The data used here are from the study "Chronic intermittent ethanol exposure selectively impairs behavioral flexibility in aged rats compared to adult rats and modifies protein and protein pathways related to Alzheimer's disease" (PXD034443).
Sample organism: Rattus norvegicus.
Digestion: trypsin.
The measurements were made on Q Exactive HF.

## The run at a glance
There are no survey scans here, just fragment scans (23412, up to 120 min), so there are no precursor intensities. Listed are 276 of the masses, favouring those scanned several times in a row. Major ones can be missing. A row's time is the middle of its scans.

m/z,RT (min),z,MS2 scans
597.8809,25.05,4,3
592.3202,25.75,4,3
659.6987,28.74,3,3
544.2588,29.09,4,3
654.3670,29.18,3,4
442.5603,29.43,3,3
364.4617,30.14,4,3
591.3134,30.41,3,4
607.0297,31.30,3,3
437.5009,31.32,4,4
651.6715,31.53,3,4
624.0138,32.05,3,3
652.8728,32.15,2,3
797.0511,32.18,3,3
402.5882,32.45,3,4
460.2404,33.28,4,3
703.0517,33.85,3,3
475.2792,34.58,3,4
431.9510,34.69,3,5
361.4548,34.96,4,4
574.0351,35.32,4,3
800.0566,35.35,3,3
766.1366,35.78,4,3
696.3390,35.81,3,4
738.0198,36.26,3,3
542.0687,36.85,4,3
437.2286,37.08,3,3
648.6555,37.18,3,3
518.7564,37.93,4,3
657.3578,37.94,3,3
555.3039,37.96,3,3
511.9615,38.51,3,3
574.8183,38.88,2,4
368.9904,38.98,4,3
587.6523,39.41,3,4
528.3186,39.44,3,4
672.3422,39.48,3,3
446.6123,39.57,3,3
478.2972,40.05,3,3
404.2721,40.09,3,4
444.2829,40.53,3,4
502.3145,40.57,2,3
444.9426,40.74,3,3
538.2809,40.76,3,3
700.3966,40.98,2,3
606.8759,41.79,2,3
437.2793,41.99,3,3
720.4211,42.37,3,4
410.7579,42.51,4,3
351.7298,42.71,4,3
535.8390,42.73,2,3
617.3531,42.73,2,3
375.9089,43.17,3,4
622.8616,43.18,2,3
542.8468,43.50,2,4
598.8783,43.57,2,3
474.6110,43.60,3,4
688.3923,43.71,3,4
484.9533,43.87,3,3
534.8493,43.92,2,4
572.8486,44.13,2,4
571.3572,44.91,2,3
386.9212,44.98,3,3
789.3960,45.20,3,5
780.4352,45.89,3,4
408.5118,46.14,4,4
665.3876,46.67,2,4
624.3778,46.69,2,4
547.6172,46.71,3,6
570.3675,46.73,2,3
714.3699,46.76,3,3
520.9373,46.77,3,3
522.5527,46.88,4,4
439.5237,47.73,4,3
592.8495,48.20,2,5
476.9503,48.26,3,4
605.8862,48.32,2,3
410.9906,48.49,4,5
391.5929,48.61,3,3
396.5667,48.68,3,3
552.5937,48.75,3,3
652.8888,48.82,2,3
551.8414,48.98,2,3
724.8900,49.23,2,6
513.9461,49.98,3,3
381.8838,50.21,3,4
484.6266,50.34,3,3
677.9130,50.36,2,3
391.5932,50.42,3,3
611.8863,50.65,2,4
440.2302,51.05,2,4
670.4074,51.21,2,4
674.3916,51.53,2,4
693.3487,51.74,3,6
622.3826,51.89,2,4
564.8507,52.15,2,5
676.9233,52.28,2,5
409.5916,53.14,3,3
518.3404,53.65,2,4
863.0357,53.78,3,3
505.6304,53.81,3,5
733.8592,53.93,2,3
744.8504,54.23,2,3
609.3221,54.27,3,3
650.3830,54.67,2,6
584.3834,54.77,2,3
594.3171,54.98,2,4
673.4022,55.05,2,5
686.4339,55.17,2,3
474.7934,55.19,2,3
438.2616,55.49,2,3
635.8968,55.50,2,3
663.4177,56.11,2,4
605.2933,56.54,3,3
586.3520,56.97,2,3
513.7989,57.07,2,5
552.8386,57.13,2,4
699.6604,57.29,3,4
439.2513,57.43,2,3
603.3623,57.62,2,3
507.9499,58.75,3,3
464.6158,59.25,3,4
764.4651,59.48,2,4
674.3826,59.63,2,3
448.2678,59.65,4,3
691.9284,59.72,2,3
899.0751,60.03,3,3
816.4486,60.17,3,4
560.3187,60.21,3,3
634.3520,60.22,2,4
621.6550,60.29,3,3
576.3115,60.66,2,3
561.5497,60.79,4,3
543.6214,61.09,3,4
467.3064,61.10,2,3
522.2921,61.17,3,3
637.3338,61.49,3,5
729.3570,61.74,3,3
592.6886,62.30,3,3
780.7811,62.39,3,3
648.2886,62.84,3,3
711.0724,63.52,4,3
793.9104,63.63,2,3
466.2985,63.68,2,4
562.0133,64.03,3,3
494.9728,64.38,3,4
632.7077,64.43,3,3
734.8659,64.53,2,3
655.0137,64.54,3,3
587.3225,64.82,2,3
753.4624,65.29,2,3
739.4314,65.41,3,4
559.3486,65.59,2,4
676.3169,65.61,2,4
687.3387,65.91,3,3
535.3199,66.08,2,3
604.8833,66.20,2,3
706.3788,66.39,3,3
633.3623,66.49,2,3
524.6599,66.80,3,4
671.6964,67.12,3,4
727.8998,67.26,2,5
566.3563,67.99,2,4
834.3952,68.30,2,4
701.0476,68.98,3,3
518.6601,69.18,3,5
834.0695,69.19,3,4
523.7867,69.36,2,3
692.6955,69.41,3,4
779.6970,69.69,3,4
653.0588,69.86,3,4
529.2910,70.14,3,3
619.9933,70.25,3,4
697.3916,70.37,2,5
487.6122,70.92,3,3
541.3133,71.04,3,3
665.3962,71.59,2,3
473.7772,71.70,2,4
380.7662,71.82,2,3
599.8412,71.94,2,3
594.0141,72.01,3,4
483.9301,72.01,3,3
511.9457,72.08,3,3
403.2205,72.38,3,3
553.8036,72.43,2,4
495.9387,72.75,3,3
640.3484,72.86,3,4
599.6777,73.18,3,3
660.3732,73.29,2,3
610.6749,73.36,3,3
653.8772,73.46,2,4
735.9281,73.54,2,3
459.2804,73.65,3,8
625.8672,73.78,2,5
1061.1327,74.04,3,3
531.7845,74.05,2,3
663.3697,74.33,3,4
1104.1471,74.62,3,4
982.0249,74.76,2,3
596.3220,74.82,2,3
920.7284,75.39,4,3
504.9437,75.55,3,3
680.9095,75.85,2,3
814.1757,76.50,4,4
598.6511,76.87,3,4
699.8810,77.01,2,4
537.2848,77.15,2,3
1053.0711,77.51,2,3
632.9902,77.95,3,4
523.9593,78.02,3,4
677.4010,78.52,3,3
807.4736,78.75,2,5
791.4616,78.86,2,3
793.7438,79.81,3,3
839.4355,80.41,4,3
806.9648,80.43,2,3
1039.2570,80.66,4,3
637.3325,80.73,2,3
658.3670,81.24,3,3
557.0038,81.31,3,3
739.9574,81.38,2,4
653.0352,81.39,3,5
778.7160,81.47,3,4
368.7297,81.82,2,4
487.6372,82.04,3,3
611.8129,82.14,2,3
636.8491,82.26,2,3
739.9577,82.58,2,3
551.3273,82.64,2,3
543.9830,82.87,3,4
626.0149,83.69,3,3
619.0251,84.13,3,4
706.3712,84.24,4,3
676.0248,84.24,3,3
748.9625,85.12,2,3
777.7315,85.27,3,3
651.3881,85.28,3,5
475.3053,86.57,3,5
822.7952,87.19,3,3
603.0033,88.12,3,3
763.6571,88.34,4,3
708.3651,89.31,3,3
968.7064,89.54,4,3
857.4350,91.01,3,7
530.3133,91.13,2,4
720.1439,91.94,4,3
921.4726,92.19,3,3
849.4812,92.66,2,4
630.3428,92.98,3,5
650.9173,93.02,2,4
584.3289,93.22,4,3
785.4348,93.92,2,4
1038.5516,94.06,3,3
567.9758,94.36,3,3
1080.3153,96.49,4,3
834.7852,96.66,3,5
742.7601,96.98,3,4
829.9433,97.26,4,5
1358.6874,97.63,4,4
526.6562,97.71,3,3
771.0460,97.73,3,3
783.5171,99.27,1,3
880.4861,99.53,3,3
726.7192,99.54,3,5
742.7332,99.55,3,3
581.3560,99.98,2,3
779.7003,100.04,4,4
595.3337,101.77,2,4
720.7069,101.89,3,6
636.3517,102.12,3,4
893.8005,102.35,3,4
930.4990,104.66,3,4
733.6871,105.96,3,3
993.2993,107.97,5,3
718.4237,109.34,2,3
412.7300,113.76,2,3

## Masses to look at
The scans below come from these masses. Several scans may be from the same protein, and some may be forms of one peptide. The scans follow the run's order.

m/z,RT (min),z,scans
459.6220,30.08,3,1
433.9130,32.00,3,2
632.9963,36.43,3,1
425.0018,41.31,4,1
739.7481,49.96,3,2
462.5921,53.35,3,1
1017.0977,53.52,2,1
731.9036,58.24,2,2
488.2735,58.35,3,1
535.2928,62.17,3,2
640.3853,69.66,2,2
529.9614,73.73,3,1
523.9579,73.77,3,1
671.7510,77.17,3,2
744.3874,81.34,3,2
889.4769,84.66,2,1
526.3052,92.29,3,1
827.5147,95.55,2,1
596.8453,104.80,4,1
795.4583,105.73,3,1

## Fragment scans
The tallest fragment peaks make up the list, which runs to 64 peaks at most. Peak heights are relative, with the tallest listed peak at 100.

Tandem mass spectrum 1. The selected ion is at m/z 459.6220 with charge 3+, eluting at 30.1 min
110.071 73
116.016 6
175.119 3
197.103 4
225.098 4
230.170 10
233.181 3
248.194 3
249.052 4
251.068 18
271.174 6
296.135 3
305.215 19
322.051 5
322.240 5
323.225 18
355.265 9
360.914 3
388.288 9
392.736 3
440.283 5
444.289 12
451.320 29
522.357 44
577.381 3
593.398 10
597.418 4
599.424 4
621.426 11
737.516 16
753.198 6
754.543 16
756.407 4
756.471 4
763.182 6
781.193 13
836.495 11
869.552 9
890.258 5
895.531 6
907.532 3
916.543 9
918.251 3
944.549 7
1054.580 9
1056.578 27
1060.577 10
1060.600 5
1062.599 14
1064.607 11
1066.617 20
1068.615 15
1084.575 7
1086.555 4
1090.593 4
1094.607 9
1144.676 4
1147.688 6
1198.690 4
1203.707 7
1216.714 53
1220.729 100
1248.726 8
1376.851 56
Matched peaks: [(1376.85, "p"), (522.36, "y2"), (451.32, "y1"), (305.22, "tag ion"), (593.40, "y3"), (916.54, "y6"), (271.17, "b2-NH3(2+)"), (392.74, "b4(2+)")]
Putative peptide: [TMTpro]-RPPEAAK[TMTpro] (0.90)

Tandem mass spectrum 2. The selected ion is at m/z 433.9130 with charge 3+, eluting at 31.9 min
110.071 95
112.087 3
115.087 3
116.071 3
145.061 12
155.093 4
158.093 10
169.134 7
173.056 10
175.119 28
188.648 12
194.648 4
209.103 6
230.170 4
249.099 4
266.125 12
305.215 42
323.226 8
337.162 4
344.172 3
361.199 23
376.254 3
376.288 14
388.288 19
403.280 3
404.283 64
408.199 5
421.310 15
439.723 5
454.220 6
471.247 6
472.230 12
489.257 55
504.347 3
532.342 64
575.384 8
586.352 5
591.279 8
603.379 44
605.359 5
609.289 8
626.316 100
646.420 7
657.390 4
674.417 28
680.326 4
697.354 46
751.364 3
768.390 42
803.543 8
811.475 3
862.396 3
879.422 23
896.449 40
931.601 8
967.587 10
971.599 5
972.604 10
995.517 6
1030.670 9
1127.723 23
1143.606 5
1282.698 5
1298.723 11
Matched peaks: [(626.32, "y4"), (110.07, "imm H"), (532.34, "b2"), (404.28, "b1"), (489.26, "y3"), (697.35, "y5"), (603.38, "b3"), (768.39, "y6"), (305.22, "tag ion"), (896.45, "y7"), (674.42, "b4"), (175.12, "y1"), (361.20, "y2"), (879.42, "y7-NH3"), (376.29, "a1"), (266.13, "int HQ"), (472.23, "y3-NH3"), (158.09, "y1-NH3"), (609.29, "y4-NH3"), (575.38, "a3"), (646.42, "a4"), (471.25, "y3-H2O"), (209.10, "int AH"), (586.35, "b3-NH3"), (408.20, "int QAAH"), (337.16, "int AHQ"), (657.39, "b4-NH3"), (680.33, "y5-NH3"), (811.48, "b5"), (344.17, "y2-NH3"), (112.09, "imm R-NH3"), (751.36, "y6-NH3"), (504.35, "a2")]
Putative peptide: [TMTpro]-VQAAHQWR (0.99)

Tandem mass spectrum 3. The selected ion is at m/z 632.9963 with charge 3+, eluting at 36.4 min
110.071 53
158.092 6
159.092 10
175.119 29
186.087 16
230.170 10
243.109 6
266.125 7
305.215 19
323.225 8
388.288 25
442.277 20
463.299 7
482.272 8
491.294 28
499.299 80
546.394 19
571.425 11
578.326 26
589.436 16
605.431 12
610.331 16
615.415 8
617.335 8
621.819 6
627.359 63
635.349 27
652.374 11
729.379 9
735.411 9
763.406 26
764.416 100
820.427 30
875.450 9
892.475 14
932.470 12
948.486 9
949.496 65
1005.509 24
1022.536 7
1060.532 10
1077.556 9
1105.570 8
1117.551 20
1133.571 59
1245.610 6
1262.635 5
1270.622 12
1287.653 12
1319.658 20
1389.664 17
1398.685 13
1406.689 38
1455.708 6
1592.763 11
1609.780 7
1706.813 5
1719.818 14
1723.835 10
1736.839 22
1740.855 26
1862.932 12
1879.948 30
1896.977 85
Matched peaks: [(764.42, "y7"), (1896.98, "p"), (499.30, "y5"), (949.50, "y9"), (627.36, "y6"), (1133.57, "b8"), (110.07, "imm H"), (1406.69, "y14"), (820.43, "b5"), (175.12, "y1"), (491.29, "b1"), (635.35, "b3"), (578.33, "b2"), (763.41, "b4"), (1005.51, "b7"), (1117.55, "y11-NH3"), (442.28, "y4"), (1319.66, "y13"), (305.22, "tag ion"), (1389.66, "y14-NH3"), (186.09, "int GQ"), (610.33, "y6-NH3"), (892.48, "y8"), (1398.69, "b10"), (1270.62, "b9"), (932.47, "y9-NH3"), (1592.76, "b13-NH3"), (1060.53, "y10-NH3"), (159.09, "imm W"), (875.45, "y8-NH3"), (1077.56, "y10"), (948.49, "b6"), (735.41, "a4"), (617.34, "b3-H2O"), (1105.57, "a8"), (482.27, "y5-NH3"), (266.13, "int QH"), (1609.78, "b13"), (463.30, "a1"), (1455.71, "b11"), (158.09, "y1-NH3"), (243.11, "int GQG"), (1245.61, "y12-NH3"), (1262.64, "y12")]
Putative peptide: [TMTpro]-WSGQGQGQHQGPGLR (0.99)

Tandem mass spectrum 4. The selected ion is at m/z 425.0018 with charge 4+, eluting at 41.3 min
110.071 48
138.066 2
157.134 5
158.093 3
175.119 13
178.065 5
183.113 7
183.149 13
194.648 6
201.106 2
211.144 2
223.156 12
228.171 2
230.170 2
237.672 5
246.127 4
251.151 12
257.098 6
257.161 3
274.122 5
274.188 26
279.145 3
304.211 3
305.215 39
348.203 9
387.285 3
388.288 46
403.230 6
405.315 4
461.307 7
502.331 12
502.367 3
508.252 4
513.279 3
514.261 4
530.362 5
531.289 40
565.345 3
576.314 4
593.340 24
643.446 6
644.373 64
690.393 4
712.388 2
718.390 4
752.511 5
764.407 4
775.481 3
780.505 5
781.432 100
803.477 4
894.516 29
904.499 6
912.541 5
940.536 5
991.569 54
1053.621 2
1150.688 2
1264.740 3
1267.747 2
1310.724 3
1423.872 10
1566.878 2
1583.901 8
Matched peaks: [(781.43, "y6"), (644.37, "y5"), (991.57, "y8"), (110.07, "imm H"), (531.29, "y4"), (305.22, "tag ion"), (894.52, "y7"), (274.19, "y2"), (593.34, "int C[Carbamidomethyl]K[TMTpro]"), (183.15, "int PL-CO"), (175.12, "y1"), (223.16, "int LH-CO"), (251.15, "int LH"), (1423.87, "y9"), (348.20, "int PLH"), (1583.90, "y10"), (643.45, "int K[TMTpro]PL"), (403.23, "y3"), (274.12, "b2"), (780.51, "int K[TMTpro]PLH"), (530.36, "int K[TMTpro]P"), (803.48, "b4"), (246.13, "a2"), (514.26, "y4-NH3"), (690.39, "int C[Carbamidomethyl]K[TMTpro]P"), (718.39, "int PLHIQE"), (508.25, "int HIQE"), (764.41, "y6-NH3"), (158.09, "y1-NH3"), (502.37, "int K[TMTpro]P-CO"), (257.16, "y2-NH3"), (513.28, "y4-H2O"), (565.35, "int C[Carbamidomethyl]K[TMTpro]-CO"), (775.48, "a4"), (1566.88, "y10-NH3"), (211.14, "int PL"), (1053.62, "b6")]
Putative peptide: IC[Carbamidomethyl]K[TMTpro]PLHIQEVR (0.99)

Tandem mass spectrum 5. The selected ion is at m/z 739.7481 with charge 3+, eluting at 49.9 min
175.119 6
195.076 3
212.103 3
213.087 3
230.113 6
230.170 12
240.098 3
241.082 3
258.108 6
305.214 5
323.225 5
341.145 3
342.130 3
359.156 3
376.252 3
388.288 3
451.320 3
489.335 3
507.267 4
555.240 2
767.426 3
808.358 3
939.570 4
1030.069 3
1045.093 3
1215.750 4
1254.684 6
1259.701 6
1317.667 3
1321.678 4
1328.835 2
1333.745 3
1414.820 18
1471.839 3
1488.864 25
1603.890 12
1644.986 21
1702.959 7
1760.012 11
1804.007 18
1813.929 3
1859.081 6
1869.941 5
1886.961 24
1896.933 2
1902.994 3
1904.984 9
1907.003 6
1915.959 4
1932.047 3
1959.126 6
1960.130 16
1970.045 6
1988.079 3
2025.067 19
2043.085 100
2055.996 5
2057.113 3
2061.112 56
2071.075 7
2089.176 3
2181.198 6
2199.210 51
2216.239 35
Matched peaks: [(1644.99, "y8"), (1960.13, "y11"), (1760.01, "y9"), (230.11, "a2"), (175.12, "y1"), (1859.08, "y10"), (258.11, "b2"), (305.21, "tag ion"), (507.27, "y4"), (939.57, "y5"), (2089.18, "y12"), (359.16, "b3"), (341.15, "b3-H2O"), (240.10, "b2-H2O"), (342.13, "b3-NH3"), (241.08, "b2-NH3"), (1045.09, "y12(2+)"), (555.24, "b5-H2O")]
Putative peptide: QETVDC[Carbamidomethyl]LK[TMTpro]K[TMTpro]FNAR (0.99)

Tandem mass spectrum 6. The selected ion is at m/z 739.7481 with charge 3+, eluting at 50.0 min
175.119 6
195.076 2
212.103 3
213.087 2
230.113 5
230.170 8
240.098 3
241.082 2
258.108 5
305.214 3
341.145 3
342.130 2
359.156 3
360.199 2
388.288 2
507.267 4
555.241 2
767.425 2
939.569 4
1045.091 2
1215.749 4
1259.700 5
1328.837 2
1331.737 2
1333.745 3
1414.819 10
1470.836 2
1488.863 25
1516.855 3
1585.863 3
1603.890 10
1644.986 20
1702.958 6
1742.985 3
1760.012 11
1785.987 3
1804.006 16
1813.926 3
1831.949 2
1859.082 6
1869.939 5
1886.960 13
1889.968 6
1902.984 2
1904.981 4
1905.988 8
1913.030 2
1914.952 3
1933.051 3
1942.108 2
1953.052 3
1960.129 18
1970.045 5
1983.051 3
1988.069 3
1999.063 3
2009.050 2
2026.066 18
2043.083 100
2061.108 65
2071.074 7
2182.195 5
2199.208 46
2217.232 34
The same precursor as scan 5 and at about the same time. The peaks in common include that scan's y1, y4, y5, y8, y9, y10, y11 and y12(2+).
Matched peaks: [(2217.23, "p"), (1644.99, "y8"), (1960.13, "y11"), (1760.01, "y9"), (1859.08, "y10"), (175.12, "y1"), (230.11, "a2"), (258.11, "b2"), (507.27, "y4"), (939.57, "y5"), (341.15, "b3-H2O"), (240.10, "b2-H2O"), (359.16, "b3"), (305.21, "tag ion"), (1742.99, "y9-NH3"), (555.24, "b5-H2O"), (1045.09, "y12(2+)"), (360.20, "y3"), (241.08, "b2-NH3"), (1942.11, "y11-H2O"), (342.13, "b3-NH3")]
Putative peptide: QETVDC[Carbamidomethyl]LK[TMTpro]K[TMTpro]FNAR (0.99)

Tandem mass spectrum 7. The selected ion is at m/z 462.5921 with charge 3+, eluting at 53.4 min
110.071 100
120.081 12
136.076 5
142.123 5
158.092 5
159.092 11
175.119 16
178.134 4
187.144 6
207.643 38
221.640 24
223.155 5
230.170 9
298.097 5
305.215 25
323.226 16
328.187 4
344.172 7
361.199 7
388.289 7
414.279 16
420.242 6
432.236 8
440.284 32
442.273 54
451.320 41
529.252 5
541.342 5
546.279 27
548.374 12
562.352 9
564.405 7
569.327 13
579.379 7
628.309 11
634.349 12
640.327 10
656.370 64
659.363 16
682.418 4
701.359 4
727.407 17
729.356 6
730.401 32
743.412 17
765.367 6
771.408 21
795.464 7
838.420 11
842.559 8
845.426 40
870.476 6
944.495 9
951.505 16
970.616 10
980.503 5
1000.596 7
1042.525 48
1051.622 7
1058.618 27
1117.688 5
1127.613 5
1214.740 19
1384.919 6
Matched peaks: [(110.07, "imm H"), (656.37, "b3"), (442.27, "b1"), (845.43, "y7"), (730.40, "y6"), (546.28, "y4"), (305.22, "tag ion"), (221.64, "b1(2+)"), (727.41, "b4"), (175.12, "y1"), (414.28, "a1"), (659.36, "y5"), (159.09, "imm W"), (944.50, "y8"), (432.24, "y3"), (344.17, "y2-NH3"), (361.20, "y2"), (529.25, "y4-NH3"), (158.09, "y1-NH3"), (541.34, "b2")]
Putative peptide: [TMTpro]-HVDALNAWR (0.99)

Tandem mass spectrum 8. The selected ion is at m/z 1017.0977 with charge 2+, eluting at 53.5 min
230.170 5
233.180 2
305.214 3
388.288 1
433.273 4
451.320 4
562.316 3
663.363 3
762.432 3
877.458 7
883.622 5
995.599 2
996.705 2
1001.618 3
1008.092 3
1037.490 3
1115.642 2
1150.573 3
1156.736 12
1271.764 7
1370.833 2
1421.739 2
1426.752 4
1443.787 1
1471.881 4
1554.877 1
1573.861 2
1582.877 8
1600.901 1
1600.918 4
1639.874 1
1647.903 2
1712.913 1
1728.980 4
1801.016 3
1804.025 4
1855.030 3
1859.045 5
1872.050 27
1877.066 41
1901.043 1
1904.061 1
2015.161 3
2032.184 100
Matched peaks: [(1156.74, "y4"), (1582.88, "b8"), (877.46, "b5"), (1271.76, "y5"), (883.62, "y2"), (451.32, "y1"), (1471.88, "y7"), (433.27, "b1"), (1600.92, "y8"), (1008.09, "p-H2O(2+)"), (562.32, "b2"), (663.36, "b3"), (762.43, "b4"), (305.21, "tag ion"), (1150.57, "b7"), (1037.49, "b6"), (1370.83, "y6"), (996.71, "y3"), (1554.88, "a8")]
Putative peptide: [TMTpro]-QETVDC[Carbamidomethyl]LK[TMTpro]K[TMTpro] (0.99)

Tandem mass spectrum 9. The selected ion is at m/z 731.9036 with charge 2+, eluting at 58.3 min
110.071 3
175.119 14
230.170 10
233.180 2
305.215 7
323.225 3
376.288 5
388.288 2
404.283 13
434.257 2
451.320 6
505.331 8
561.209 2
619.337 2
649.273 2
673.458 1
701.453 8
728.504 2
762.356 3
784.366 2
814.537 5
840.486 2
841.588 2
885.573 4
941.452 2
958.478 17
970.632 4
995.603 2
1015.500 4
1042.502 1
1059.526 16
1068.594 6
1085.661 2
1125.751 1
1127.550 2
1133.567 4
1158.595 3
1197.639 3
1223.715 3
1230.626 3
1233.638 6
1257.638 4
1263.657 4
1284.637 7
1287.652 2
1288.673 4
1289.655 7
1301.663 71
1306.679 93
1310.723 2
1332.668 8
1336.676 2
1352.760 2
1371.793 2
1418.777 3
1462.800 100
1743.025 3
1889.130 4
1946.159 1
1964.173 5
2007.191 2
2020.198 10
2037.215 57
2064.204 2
Matched peaks: [(1462.80, "p"), (958.48, "y8"), (1059.53, "y9"), (175.12, "y1"), (404.28, "b1"), (505.33, "b2"), (701.45, "b4"), (305.22, "tag ion"), (376.29, "a1"), (814.54, "b5"), (885.57, "b6"), (762.36, "y6"), (649.27, "y5"), (941.45, "y8-NH3"), (561.21, "y4-NH3"), (673.46, "a4"), (1042.50, "y9-NH3")]
Putative peptide: [TMTpro]-VTPVLAC[Carbamidomethyl]QDR (0.99)

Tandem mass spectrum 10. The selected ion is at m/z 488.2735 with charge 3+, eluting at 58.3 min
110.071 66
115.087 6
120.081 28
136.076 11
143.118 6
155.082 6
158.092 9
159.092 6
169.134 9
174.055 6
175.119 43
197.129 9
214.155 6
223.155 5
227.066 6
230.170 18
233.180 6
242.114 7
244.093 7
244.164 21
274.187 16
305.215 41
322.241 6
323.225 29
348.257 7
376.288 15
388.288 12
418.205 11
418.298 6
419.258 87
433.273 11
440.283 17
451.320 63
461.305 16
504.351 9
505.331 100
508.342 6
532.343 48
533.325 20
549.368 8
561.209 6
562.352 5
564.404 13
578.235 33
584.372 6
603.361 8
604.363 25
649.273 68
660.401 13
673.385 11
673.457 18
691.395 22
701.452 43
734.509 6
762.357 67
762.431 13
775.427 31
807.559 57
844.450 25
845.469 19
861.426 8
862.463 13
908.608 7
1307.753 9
Same neutral mass as scan 9, at another charge and at about the same time. Recurring here: that scan's b2, b4, y1, y5 and y6.
Matched peaks: [(505.33, "b2"), (649.27, "y5"), (762.36, "y6"), (175.12, "y1"), (701.45, "b4"), (305.22, "tag ion"), (578.24, "y4"), (673.46, "a4"), (376.29, "a1"), (418.21, "y3"), (158.09, "y1-NH3"), (861.43, "y7"), (561.21, "y4-NH3"), (584.37, "b3-H2O")]
Putative peptide: [TMTpro]-VTPVLAC[Carbamidomethyl]QDR (0.99)

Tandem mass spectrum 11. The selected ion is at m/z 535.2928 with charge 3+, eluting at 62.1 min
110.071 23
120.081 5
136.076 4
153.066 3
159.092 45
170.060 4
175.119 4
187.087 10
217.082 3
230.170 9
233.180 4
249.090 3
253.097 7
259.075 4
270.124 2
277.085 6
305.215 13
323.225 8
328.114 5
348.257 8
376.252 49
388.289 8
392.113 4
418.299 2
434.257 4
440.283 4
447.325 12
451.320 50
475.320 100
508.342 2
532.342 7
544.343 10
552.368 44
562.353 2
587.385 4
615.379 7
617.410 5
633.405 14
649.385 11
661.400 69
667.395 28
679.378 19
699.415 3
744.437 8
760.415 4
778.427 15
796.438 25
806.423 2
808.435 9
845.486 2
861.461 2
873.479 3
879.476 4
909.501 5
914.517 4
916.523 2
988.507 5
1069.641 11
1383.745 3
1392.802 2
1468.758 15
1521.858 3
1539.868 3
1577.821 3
Matched peaks: [(475.32, "b2"), (661.40, "b3"), (451.32, "y1"), (376.25, "b1"), (159.09, "imm W"), (552.37, "y2"), (667.40, "y3"), (796.44, "y4"), (778.43, "y4-H2O"), (633.41, "a3"), (305.22, "tag ion"), (447.33, "a2"), (649.39, "y3-H2O"), (808.44, "b4"), (744.44, "b4-CH4SO"), (348.26, "a1"), (277.09, "int M[Oxidation]E"), (988.51, "b6-CH4SO"), (259.08, "int M[Oxidation]E-H2O"), (879.48, "y5-CH4SO"), (392.11, "int M[Oxidation]ED"), (873.48, "b5-CH4SO"), (217.08, "int DT"), (249.09, "int M[Oxidation]E-CO")]
Putative peptide: [TMTpro]-AVWM[Oxidation]EDTK[TMTpro] (0.99)

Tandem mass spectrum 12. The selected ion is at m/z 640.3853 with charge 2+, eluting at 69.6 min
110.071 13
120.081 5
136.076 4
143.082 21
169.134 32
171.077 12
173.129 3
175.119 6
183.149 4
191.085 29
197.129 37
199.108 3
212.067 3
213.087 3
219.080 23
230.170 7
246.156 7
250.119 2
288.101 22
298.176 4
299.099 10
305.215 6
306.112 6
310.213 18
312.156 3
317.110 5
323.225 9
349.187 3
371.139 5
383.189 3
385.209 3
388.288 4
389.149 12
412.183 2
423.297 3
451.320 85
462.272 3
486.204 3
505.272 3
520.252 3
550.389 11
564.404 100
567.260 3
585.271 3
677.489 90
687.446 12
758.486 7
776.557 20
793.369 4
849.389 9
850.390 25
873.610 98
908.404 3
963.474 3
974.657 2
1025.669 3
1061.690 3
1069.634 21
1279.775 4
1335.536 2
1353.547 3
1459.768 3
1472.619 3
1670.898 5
Matched peaks: [(564.40, "y2"), (873.61, "y5"), (677.49, "y3"), (451.32, "y1"), (197.13, "int PV"), (169.13, "int PV-CO"), (191.09, "a2"), (219.08, "b2"), (288.10, "b3-H2O"), (776.56, "y4"), (310.21, "int PVI"), (389.15, "b4-H2O"), (305.22, "tag ion"), (306.11, "b3"), (298.18, "int TPV"), (1061.69, "y7"), (199.11, "int TP"), (486.20, "b5-H2O"), (585.27, "b6-H2O"), (385.21, "int STPV"), (423.30, "int PVIL"), (974.66, "y6")]
Putative peptide: SMSTPVILK[TMTpro] (0.99)

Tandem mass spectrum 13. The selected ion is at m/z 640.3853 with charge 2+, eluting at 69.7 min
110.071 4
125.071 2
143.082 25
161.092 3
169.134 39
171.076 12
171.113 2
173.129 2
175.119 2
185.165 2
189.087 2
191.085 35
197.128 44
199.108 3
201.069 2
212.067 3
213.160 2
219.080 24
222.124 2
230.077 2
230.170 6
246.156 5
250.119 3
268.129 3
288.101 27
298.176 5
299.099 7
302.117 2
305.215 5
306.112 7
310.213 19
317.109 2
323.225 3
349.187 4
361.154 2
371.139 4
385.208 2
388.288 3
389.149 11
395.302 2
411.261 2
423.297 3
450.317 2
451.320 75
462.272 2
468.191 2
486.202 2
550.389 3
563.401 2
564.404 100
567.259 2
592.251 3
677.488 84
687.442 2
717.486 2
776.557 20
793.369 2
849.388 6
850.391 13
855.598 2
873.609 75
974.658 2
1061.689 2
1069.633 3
Same precursor as scan 12 and at about the same time. Shared peaks include scan 12's b3, y1, y2, y3, y4, y5, y6 and y7.
Matched peaks: [(564.40, "y2"), (677.49, "y3"), (451.32, "y1"), (873.61, "y5"), (197.13, "int PV"), (169.13, "int PV-CO"), (191.09, "a2"), (288.10, "b3-H2O"), (219.08, "b2"), (776.56, "y4"), (310.21, "int PVI"), (171.08, "int ST-H2O"), (389.15, "b4-H2O"), (306.11, "b3"), (305.22, "tag ion"), (298.18, "int TPV"), (199.11, "int TP"), (423.30, "int PVIL"), (161.09, "int ST-CO"), (385.21, "int STPV"), (1061.69, "y7"), (189.09, "int ST"), (185.17, "int VI-CO"), (974.66, "y6"), (411.26, "int TPVI"), (171.11, "int TP-CO"), (201.07, "b2-H2O"), (213.16, "int VI"), (486.20, "b5-H2O")]
Putative peptide: SMSTPVILK[TMTpro] (0.99)

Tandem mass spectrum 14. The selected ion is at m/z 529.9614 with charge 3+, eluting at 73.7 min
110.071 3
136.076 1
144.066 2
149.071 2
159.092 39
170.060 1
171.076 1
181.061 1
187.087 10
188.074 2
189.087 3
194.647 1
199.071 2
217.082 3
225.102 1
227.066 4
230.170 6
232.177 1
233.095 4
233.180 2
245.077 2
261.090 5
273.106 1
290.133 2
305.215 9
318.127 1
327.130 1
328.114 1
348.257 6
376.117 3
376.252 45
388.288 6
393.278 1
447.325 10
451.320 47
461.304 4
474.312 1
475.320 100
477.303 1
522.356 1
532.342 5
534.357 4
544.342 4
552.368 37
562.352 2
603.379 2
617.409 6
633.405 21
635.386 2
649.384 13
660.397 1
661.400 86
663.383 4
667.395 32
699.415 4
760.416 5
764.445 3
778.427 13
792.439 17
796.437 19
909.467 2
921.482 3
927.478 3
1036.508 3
Relative to scan 11, this peptide measures about 15.99 Da lighter. Recurring here: scan 11's b1, b2, b3, y1, y2, y3 and y4. Moved by the same mass: scan 11's b4 to 792.44.
Matched peaks: [(475.32, "b2"), (661.40, "b3"), (451.32, "y1"), (376.25, "b1"), (159.09, "imm W"), (552.37, "y2"), (667.40, "y3"), (633.41, "a3"), (796.44, "y4"), (792.44, "b4"), (778.43, "y4-H2O"), (649.38, "y3-H2O"), (447.33, "a2"), (305.22, "tag ion"), (348.26, "a1"), (261.09, "int ME"), (233.10, "int ME-CO"), (534.36, "y2-H2O"), (227.07, "int ED-H2O"), (764.45, "a4"), (217.08, "int DT"), (376.12, "int MED"), (1036.51, "b6"), (189.09, "int DT-CO"), (921.48, "b5"), (927.48, "y5"), (245.08, "int ED"), (199.07, "int DT-H2O"), (909.47, "y5-H2O"), (290.13, "int WM-CO"), (318.13, "int WM")]
Putative peptide: [TMTpro]-AVWMEDTK[TMTpro] (0.99)

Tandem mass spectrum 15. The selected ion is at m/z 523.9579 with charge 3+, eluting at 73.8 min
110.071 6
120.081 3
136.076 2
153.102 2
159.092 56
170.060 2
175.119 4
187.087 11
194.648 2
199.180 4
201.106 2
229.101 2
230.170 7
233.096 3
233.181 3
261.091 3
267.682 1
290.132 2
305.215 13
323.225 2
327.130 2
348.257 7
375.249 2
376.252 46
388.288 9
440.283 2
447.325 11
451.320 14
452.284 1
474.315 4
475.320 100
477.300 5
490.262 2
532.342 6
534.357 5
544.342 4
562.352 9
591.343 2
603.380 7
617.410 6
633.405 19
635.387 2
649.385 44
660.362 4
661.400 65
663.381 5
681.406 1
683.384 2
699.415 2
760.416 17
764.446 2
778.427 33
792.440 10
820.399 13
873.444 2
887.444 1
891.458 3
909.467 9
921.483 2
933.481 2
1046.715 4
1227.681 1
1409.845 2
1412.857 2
Compared with scan 14, this peptide measures about 18.01 Da lighter. The peaks in common include scan 14's b1, b2, b3, b4, b5 and y1. Shifted by that mass: that scan's y2 to 534.36, y3 to 649.39, y4 to 778.43, y5 to 909.47.
Matched peaks: [(475.32, "b2"), (661.40, "b3"), (159.09, "imm W"), (376.25, "b1"), (649.39, "y3"), (778.43, "y4"), (633.41, "a3"), (760.42, "y4-H2O"), (451.32, "y1"), (305.22, "tag ion"), (447.33, "a2"), (792.44, "b4"), (909.47, "y5"), (348.26, "a1"), (534.36, "y2"), (891.46, "y5-H2O"), (233.10, "int ME-CO"), (261.09, "int ME"), (764.45, "a4"), (921.48, "b5"), (267.68, "y2(2+)")]
Putative peptide: [TMTpro]-AVWMEDT[Dehydrated]K[TMTpro] (0.90)

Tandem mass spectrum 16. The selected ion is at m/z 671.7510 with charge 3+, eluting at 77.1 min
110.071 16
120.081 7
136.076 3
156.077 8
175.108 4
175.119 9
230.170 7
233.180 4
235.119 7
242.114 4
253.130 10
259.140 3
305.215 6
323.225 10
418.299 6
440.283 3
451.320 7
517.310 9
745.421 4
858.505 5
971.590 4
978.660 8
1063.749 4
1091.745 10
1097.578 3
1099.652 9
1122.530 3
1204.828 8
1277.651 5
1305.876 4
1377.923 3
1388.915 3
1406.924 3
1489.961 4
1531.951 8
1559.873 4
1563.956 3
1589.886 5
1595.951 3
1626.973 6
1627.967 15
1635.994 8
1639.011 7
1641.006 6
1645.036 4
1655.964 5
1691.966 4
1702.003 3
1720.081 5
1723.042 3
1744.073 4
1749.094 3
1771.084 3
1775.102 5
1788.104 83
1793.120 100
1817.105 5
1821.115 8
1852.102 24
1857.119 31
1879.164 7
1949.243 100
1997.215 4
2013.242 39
Matched peaks: [(2013.24, "p"), (1091.75, "b5"), (1099.65, "y11-CH4SO"), (175.12, "y1"), (1204.83, "b6"), (1821.12, "b12-H2O"), (978.66, "b4"), (1531.95, "y12-CH4SO"), (418.30, "b1"), (305.22, "tag ion"), (1720.08, "b11-H2O"), (858.51, "y8-CH4SO"), (1305.88, "b7"), (1063.75, "a5"), (1489.96, "b9-CH4SO"), (971.59, "y9-CH4SO"), (745.42, "y7-CH4SO"), (1388.92, "b8-H2O"), (1406.92, "b8"), (1595.95, "y12"), (259.14, "y2-NH3")]
Putative peptide: [TMTpro]-LK[TMTpro]GAILTTM[Oxidation]LATR (0.90)

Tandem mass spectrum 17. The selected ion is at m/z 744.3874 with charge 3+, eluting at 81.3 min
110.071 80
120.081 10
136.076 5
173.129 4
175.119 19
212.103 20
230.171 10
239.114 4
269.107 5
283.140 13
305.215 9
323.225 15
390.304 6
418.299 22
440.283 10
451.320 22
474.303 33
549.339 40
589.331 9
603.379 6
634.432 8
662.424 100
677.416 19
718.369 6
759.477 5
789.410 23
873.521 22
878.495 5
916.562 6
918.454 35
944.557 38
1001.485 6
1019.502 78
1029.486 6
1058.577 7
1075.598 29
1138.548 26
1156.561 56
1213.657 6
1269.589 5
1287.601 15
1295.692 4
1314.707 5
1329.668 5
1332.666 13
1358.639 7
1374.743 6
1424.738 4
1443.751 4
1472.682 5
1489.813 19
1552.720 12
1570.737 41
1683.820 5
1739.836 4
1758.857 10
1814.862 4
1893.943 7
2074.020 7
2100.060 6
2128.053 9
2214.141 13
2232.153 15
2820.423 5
Matched peaks: [(662.42, "b3"), (110.07, "imm H"), (1019.50, "y9"), (1156.56, "y10"), (549.34, "b2"), (944.56, "b6"), (918.45, "y8"), (474.30, "y4"), (1075.60, "b7"), (1138.55, "y10-H2O"), (789.41, "y7"), (418.30, "b1"), (873.52, "b5"), (212.10, "int PN"), (175.12, "y1"), (1287.60, "y11"), (283.14, "int PNA"), (1552.72, "y14-NH3"), (305.22, "tag ion"), (589.33, "y5"), (634.43, "a3"), (1358.64, "y12"), (1058.58, "b7-NH3"), (1001.49, "y9-H2O"), (718.37, "y6"), (390.30, "a1"), (916.56, "a6"), (269.11, "int MH"), (1472.68, "y13"), (1269.59, "y11-H2O"), (759.48, "b4"), (1739.84, "b13-H2O"), (239.11, "int HT"), (1424.74, "b10-H2O"), (1295.69, "b9-H2O")]
Putative peptide: [TMTpro]-IMLPNAMHTEAEDVSLR (0.99)

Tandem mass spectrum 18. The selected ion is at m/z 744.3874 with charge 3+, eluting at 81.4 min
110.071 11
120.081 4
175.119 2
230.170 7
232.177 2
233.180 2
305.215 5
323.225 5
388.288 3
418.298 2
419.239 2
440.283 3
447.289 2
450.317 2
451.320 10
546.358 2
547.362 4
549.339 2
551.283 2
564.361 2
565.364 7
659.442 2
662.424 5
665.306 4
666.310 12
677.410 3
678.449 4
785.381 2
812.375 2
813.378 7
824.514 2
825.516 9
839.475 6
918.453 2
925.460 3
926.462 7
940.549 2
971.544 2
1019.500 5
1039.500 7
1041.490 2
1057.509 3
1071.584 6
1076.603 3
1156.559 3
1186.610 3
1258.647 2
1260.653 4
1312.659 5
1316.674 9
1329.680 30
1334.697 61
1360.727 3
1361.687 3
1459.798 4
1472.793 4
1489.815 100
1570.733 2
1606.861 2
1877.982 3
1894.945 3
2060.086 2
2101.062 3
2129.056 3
The same precursor as scan 17 and at about the same time. Shared peaks include that scan's b1, b2, b3, y1, y8, y9 and y10.
Matched peaks: [(110.07, "imm H"), (662.42, "b3"), (305.22, "tag ion"), (1019.50, "y9"), (1156.56, "y10"), (175.12, "y1"), (549.34, "b2"), (918.45, "y8"), (418.30, "b1")]
Putative peptide: [TMTpro]-IMLPNAMHTEAEDVSLR (0.90)

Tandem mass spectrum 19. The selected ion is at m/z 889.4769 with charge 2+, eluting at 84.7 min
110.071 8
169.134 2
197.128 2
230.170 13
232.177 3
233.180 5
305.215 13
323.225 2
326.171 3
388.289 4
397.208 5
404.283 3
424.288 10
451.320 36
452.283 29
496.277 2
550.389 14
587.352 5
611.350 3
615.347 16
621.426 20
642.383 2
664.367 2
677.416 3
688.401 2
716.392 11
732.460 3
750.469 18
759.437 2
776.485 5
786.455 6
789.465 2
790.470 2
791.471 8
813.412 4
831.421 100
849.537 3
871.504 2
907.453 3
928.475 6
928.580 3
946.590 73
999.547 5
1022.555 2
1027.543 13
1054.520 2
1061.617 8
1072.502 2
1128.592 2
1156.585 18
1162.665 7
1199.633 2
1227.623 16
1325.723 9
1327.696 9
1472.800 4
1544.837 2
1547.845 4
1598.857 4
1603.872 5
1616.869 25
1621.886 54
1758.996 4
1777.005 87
Matched peaks: [(451.32, "y1"), (305.22, "tag ion"), (611.35, "y2"), (404.28, "b1"), (907.45, "b6"), (1054.52, "b7"), (871.50, "y4"), (664.37, "b3")]
Putative peptide: [TMTpro]-VMEAGDFIC[Carbamidomethyl]K[TMTpro] (0.90)
Likely co-fragmented peptide: [TMTpro]-FYTDPVEAVK[TMTpro] [z=2] - y2 550.39, b2 615.35, y3 621.43, b3 716.39, y4 750.47, b4 831.42, y5 849.54, b5 928.48, y6 946.59, b6 1027.54, y7 1061.62, b7 1156.59, y8 1162.67, b8 1227.62, y9 1325.72

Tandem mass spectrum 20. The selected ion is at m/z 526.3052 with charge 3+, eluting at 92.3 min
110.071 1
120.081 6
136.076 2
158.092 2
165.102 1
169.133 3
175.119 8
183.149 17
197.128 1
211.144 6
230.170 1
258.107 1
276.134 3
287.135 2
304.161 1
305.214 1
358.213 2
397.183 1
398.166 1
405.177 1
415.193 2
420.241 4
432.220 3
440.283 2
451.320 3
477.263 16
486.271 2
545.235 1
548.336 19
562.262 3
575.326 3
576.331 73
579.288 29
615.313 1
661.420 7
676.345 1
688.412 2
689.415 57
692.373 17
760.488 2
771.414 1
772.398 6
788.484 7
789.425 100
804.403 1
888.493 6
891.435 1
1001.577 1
Matched peaks: [(789.43, "y6"), (576.33, "b3"), (689.42, "b4"), (579.29, "y4"), (548.34, "a3"), (692.37, "y5"), (183.15, "int PI-CO"), (477.26, "b2"), (175.12, "y1"), (661.42, "a4"), (788.48, "b5"), (888.49, "y7"), (211.14, "int PI"), (120.08, "imm F"), (772.40, "y6-NH3"), (420.24, "b1"), (562.26, "y4-NH3"), (432.22, "y3"), (276.13, "int FQ"), (169.13, "int VP-CO"), (415.19, "y3-NH3"), (358.21, "int PIF"), (287.14, "y2-NH3"), (486.27, "int PIFQ"), (760.49, "a5"), (158.09, "y1-NH3"), (615.31, "int PIFQE"), (405.18, "int FQE"), (304.16, "y2"), (197.13, "int VP"), (305.21, "tag ion"), (258.11, "int QE"), (771.41, "y6-H2O"), (1001.58, "y8")]
Putative peptide: [TMTpro]-DGVIVPIFQER (0.99)

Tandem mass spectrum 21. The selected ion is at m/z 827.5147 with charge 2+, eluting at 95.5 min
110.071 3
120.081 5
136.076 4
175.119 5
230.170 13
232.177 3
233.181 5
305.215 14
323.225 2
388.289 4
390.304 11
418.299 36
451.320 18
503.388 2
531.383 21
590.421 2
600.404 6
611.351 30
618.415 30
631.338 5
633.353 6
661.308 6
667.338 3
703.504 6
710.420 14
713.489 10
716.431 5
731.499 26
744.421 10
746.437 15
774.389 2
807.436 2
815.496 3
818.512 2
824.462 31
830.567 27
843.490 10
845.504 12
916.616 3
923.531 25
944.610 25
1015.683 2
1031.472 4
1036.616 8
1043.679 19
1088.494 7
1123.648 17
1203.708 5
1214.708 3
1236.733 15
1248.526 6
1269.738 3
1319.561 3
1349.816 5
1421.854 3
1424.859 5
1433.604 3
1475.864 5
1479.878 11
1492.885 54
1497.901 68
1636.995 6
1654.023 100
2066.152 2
Matched peaks: [(1654.02, "p"), (418.30, "b1"), (824.46, "y4"), (611.35, "y2"), (618.42, "b3"), (830.57, "b5"), (731.50, "b4"), (923.53, "y5"), (944.61, "b6"), (531.38, "b2"), (1043.68, "b7"), (451.32, "y1"), (1123.65, "y7"), (1236.73, "y8"), (710.42, "y3"), (305.22, "tag ion"), (390.30, "a1"), (713.49, "b4-H2O"), (1036.62, "y6"), (703.50, "a4"), (600.40, "b3-H2O"), (1203.71, "b8"), (916.62, "a6"), (807.44, "y4-NH3"), (818.51, "p-H2O(2+)"), (1015.68, "a7"), (590.42, "a3"), (503.39, "a2")]
Putative peptide: [TMTpro]-LLSIVNVC[Carbamidomethyl]K[TMTpro] (0.99)

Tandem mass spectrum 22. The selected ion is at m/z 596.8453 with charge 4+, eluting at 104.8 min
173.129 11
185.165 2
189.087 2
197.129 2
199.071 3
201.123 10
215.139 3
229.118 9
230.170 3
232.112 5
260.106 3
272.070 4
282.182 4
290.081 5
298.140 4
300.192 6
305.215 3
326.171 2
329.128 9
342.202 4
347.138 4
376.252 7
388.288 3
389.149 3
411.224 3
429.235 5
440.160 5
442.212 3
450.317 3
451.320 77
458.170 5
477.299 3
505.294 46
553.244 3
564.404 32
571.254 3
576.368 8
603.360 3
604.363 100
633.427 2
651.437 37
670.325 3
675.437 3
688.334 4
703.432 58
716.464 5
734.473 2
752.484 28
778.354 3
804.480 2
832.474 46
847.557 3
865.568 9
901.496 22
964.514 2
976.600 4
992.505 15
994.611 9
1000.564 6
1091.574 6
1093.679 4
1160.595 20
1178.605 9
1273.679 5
Matched peaks: [(604.36, "b3"), (451.32, "y1"), (703.43, "b4"), (832.47, "b5"), (505.29, "b2"), (651.44, "y3"), (564.40, "y2"), (752.48, "y4"), (1160.60, "b8-H2O"), (992.51, "b6"), (173.13, "int SL-CO"), (201.12, "int SL"), (229.12, "int EV"), (994.61, "y6"), (1178.61, "b8"), (865.57, "y5"), (329.13, "int C[Carbamidomethyl]VS-H2O"), (576.37, "a3"), (376.25, "b1"), (300.19, "int VSL"), (1091.57, "b7"), (429.24, "int SLVE"), (1273.68, "b9-H2O"), (232.11, "int C[Carbamidomethyl]V-CO"), (290.08, "int EC[Carbamidomethyl]"), (976.60, "y6-H2O"), (342.20, "int LVE"), (1093.68, "y7"), (282.18, "int VSL-H2O"), (347.14, "int C[Carbamidomethyl]VS"), (272.07, "int EC[Carbamidomethyl]-H2O"), (305.22, "tag ion"), (847.56, "y5-H2O"), (260.11, "int C[Carbamidomethyl]V"), (215.14, "int LT"), (389.15, "int VEC[Carbamidomethyl]"), (675.44, "a4"), (477.30, "a2"), (633.43, "y3-H2O"), (734.47, "y4-H2O"), (804.48, "a5"), (197.13, "int LT-H2O"), (964.51, "a6"), (189.09, "int TS")]
Putative peptide: [TMTpro]-AEVVEC[Carbamidomethyl]VSLVELTSLK[TMTpro] (0.99)

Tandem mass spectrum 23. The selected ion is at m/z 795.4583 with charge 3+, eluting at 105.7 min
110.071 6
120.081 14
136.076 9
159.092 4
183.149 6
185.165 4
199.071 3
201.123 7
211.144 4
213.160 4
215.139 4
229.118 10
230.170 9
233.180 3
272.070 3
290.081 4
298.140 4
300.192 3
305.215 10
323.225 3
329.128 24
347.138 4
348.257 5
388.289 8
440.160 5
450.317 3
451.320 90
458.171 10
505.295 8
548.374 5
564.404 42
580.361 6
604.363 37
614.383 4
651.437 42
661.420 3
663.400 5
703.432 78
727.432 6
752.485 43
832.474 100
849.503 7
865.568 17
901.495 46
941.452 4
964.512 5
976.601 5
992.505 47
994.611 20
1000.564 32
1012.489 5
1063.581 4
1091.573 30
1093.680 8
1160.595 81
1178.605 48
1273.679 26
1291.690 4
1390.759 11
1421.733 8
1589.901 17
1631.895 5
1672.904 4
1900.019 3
Same neutral mass as scan 22, at another charge. Recurring here: scan 22's b8, y1, y2, y3, y4, y5, y6 and y7.
Matched peaks: [(832.47, "b5"), (451.32, "y1"), (1160.60, "b8-H2O"), (703.43, "b4"), (1178.61, "b8"), (992.51, "b6"), (752.49, "y4"), (564.40, "y2"), (651.44, "y3"), (604.36, "b3"), (1091.57, "b7"), (1273.68, "b9-H2O"), (329.13, "int C[Carbamidomethyl]VS-H2O"), (994.61, "y6"), (865.57, "y5"), (1390.76, "b10"), (305.22, "tag ion"), (229.12, "int EV"), (1093.68, "y7"), (505.30, "b2"), (201.12, "int SL"), (964.51, "a6"), (976.60, "y6-H2O"), (348.26, "a1"), (215.14, "int LT"), (1291.69, "b9"), (290.08, "int EC[Carbamidomethyl]"), (213.16, "int LV"), (185.17, "int LV-CO"), (1063.58, "a7"), (347.14, "int C[Carbamidomethyl]VS"), (272.07, "int EC[Carbamidomethyl]-H2O"), (300.19, "int VSL")]
Putative peptide: [TMTpro]-AEVVEC[Carbamidomethyl]VSLVELTSLK[TMTpro] (0.99)

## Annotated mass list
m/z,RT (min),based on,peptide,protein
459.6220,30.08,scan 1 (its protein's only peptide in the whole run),[TMTpro]-RPPEAAK[TMTpro],Pcare (rests on one peptide)
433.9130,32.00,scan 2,[TMTpro]-VQAAHQWR,Cacna2d1
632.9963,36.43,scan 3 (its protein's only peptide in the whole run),[TMTpro]-WSGQGQGQHQGPGLR,Sco2 (rests on one peptide)
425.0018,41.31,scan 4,IC[Carbamidomethyl]K[TMTpro]PLHIQEVR,Acot9
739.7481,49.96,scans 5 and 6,QETVDC[Carbamidomethyl]LK[TMTpro]K[TMTpro]FNAR,Camk2a (or a close relative)
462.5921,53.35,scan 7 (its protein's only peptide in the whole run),[TMTpro]-HVDALNAWR,Tmtc4 (rests on one peptide)
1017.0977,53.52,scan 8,[TMTpro]-QETVDC[Carbamidomethyl]LK[TMTpro]K[TMTpro],Camk2a (or a close relative)
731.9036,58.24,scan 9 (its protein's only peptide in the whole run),[TMTpro]-VTPVLAC[Carbamidomethyl]QDR,Bbs7 (rests on one peptide)
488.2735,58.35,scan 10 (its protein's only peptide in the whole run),[TMTpro]-VTPVLAC[Carbamidomethyl]QDR,Bbs7 (rests on one peptide)
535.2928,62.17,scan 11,[TMTpro]-AVWM[Oxidation]EDTK[TMTpro],Acot9
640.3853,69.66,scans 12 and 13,SMSTPVILK[TMTpro],Acot9
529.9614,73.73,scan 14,[TMTpro]-AVWMEDTK[TMTpro],Acot9
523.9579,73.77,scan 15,[TMTpro]-AVWMEDT[Dehydrated]K[TMTpro],Acot9
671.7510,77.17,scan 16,[TMTpro]-LK[TMTpro]GAILTTM[Oxidation]LATR,Camk2a (or a close relative)
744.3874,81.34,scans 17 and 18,[TMTpro]-IMLPNAMHTEAEDVSLR,Nrxn2
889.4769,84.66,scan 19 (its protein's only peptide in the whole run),[TMTpro]-VMEAGDFIC[Carbamidomethyl]K[TMTpro],Hmgcll1 (rests on one peptide)
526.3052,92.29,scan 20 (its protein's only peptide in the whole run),[TMTpro]-DGVIVPIFQER,Fuca1 (rests on one peptide)
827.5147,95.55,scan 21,[TMTpro]-LLSIVNVC[Carbamidomethyl]K[TMTpro],Exoc1
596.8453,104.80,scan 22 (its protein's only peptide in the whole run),[TMTpro]-AEVVEC[Carbamidomethyl]VSLVELTSLK[TMTpro],Aprt (rests on one peptide)
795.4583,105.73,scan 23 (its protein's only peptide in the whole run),[TMTpro]-AEVVEC[Carbamidomethyl]VSLVELTSLK[TMTpro],Aprt (rests on one peptide)

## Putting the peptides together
- Scans 4, 11, 12, 13, 14 and 15: 3 peptides of Acyl-CoA thioesterase 9 (Acot9, F7ETS0). These scans cover residues 30-40, 291-298 and 430-438 of its 445 residues.
- Scans 5, 6, 8 and 16: 3 peptides of Calcium/calmodulin-dependent protein kinase type II subunit alpha (Camk2a, P11275). These scans cover residues 284-296 and 299-311 of its 478 residues. Each could also come from a close relative.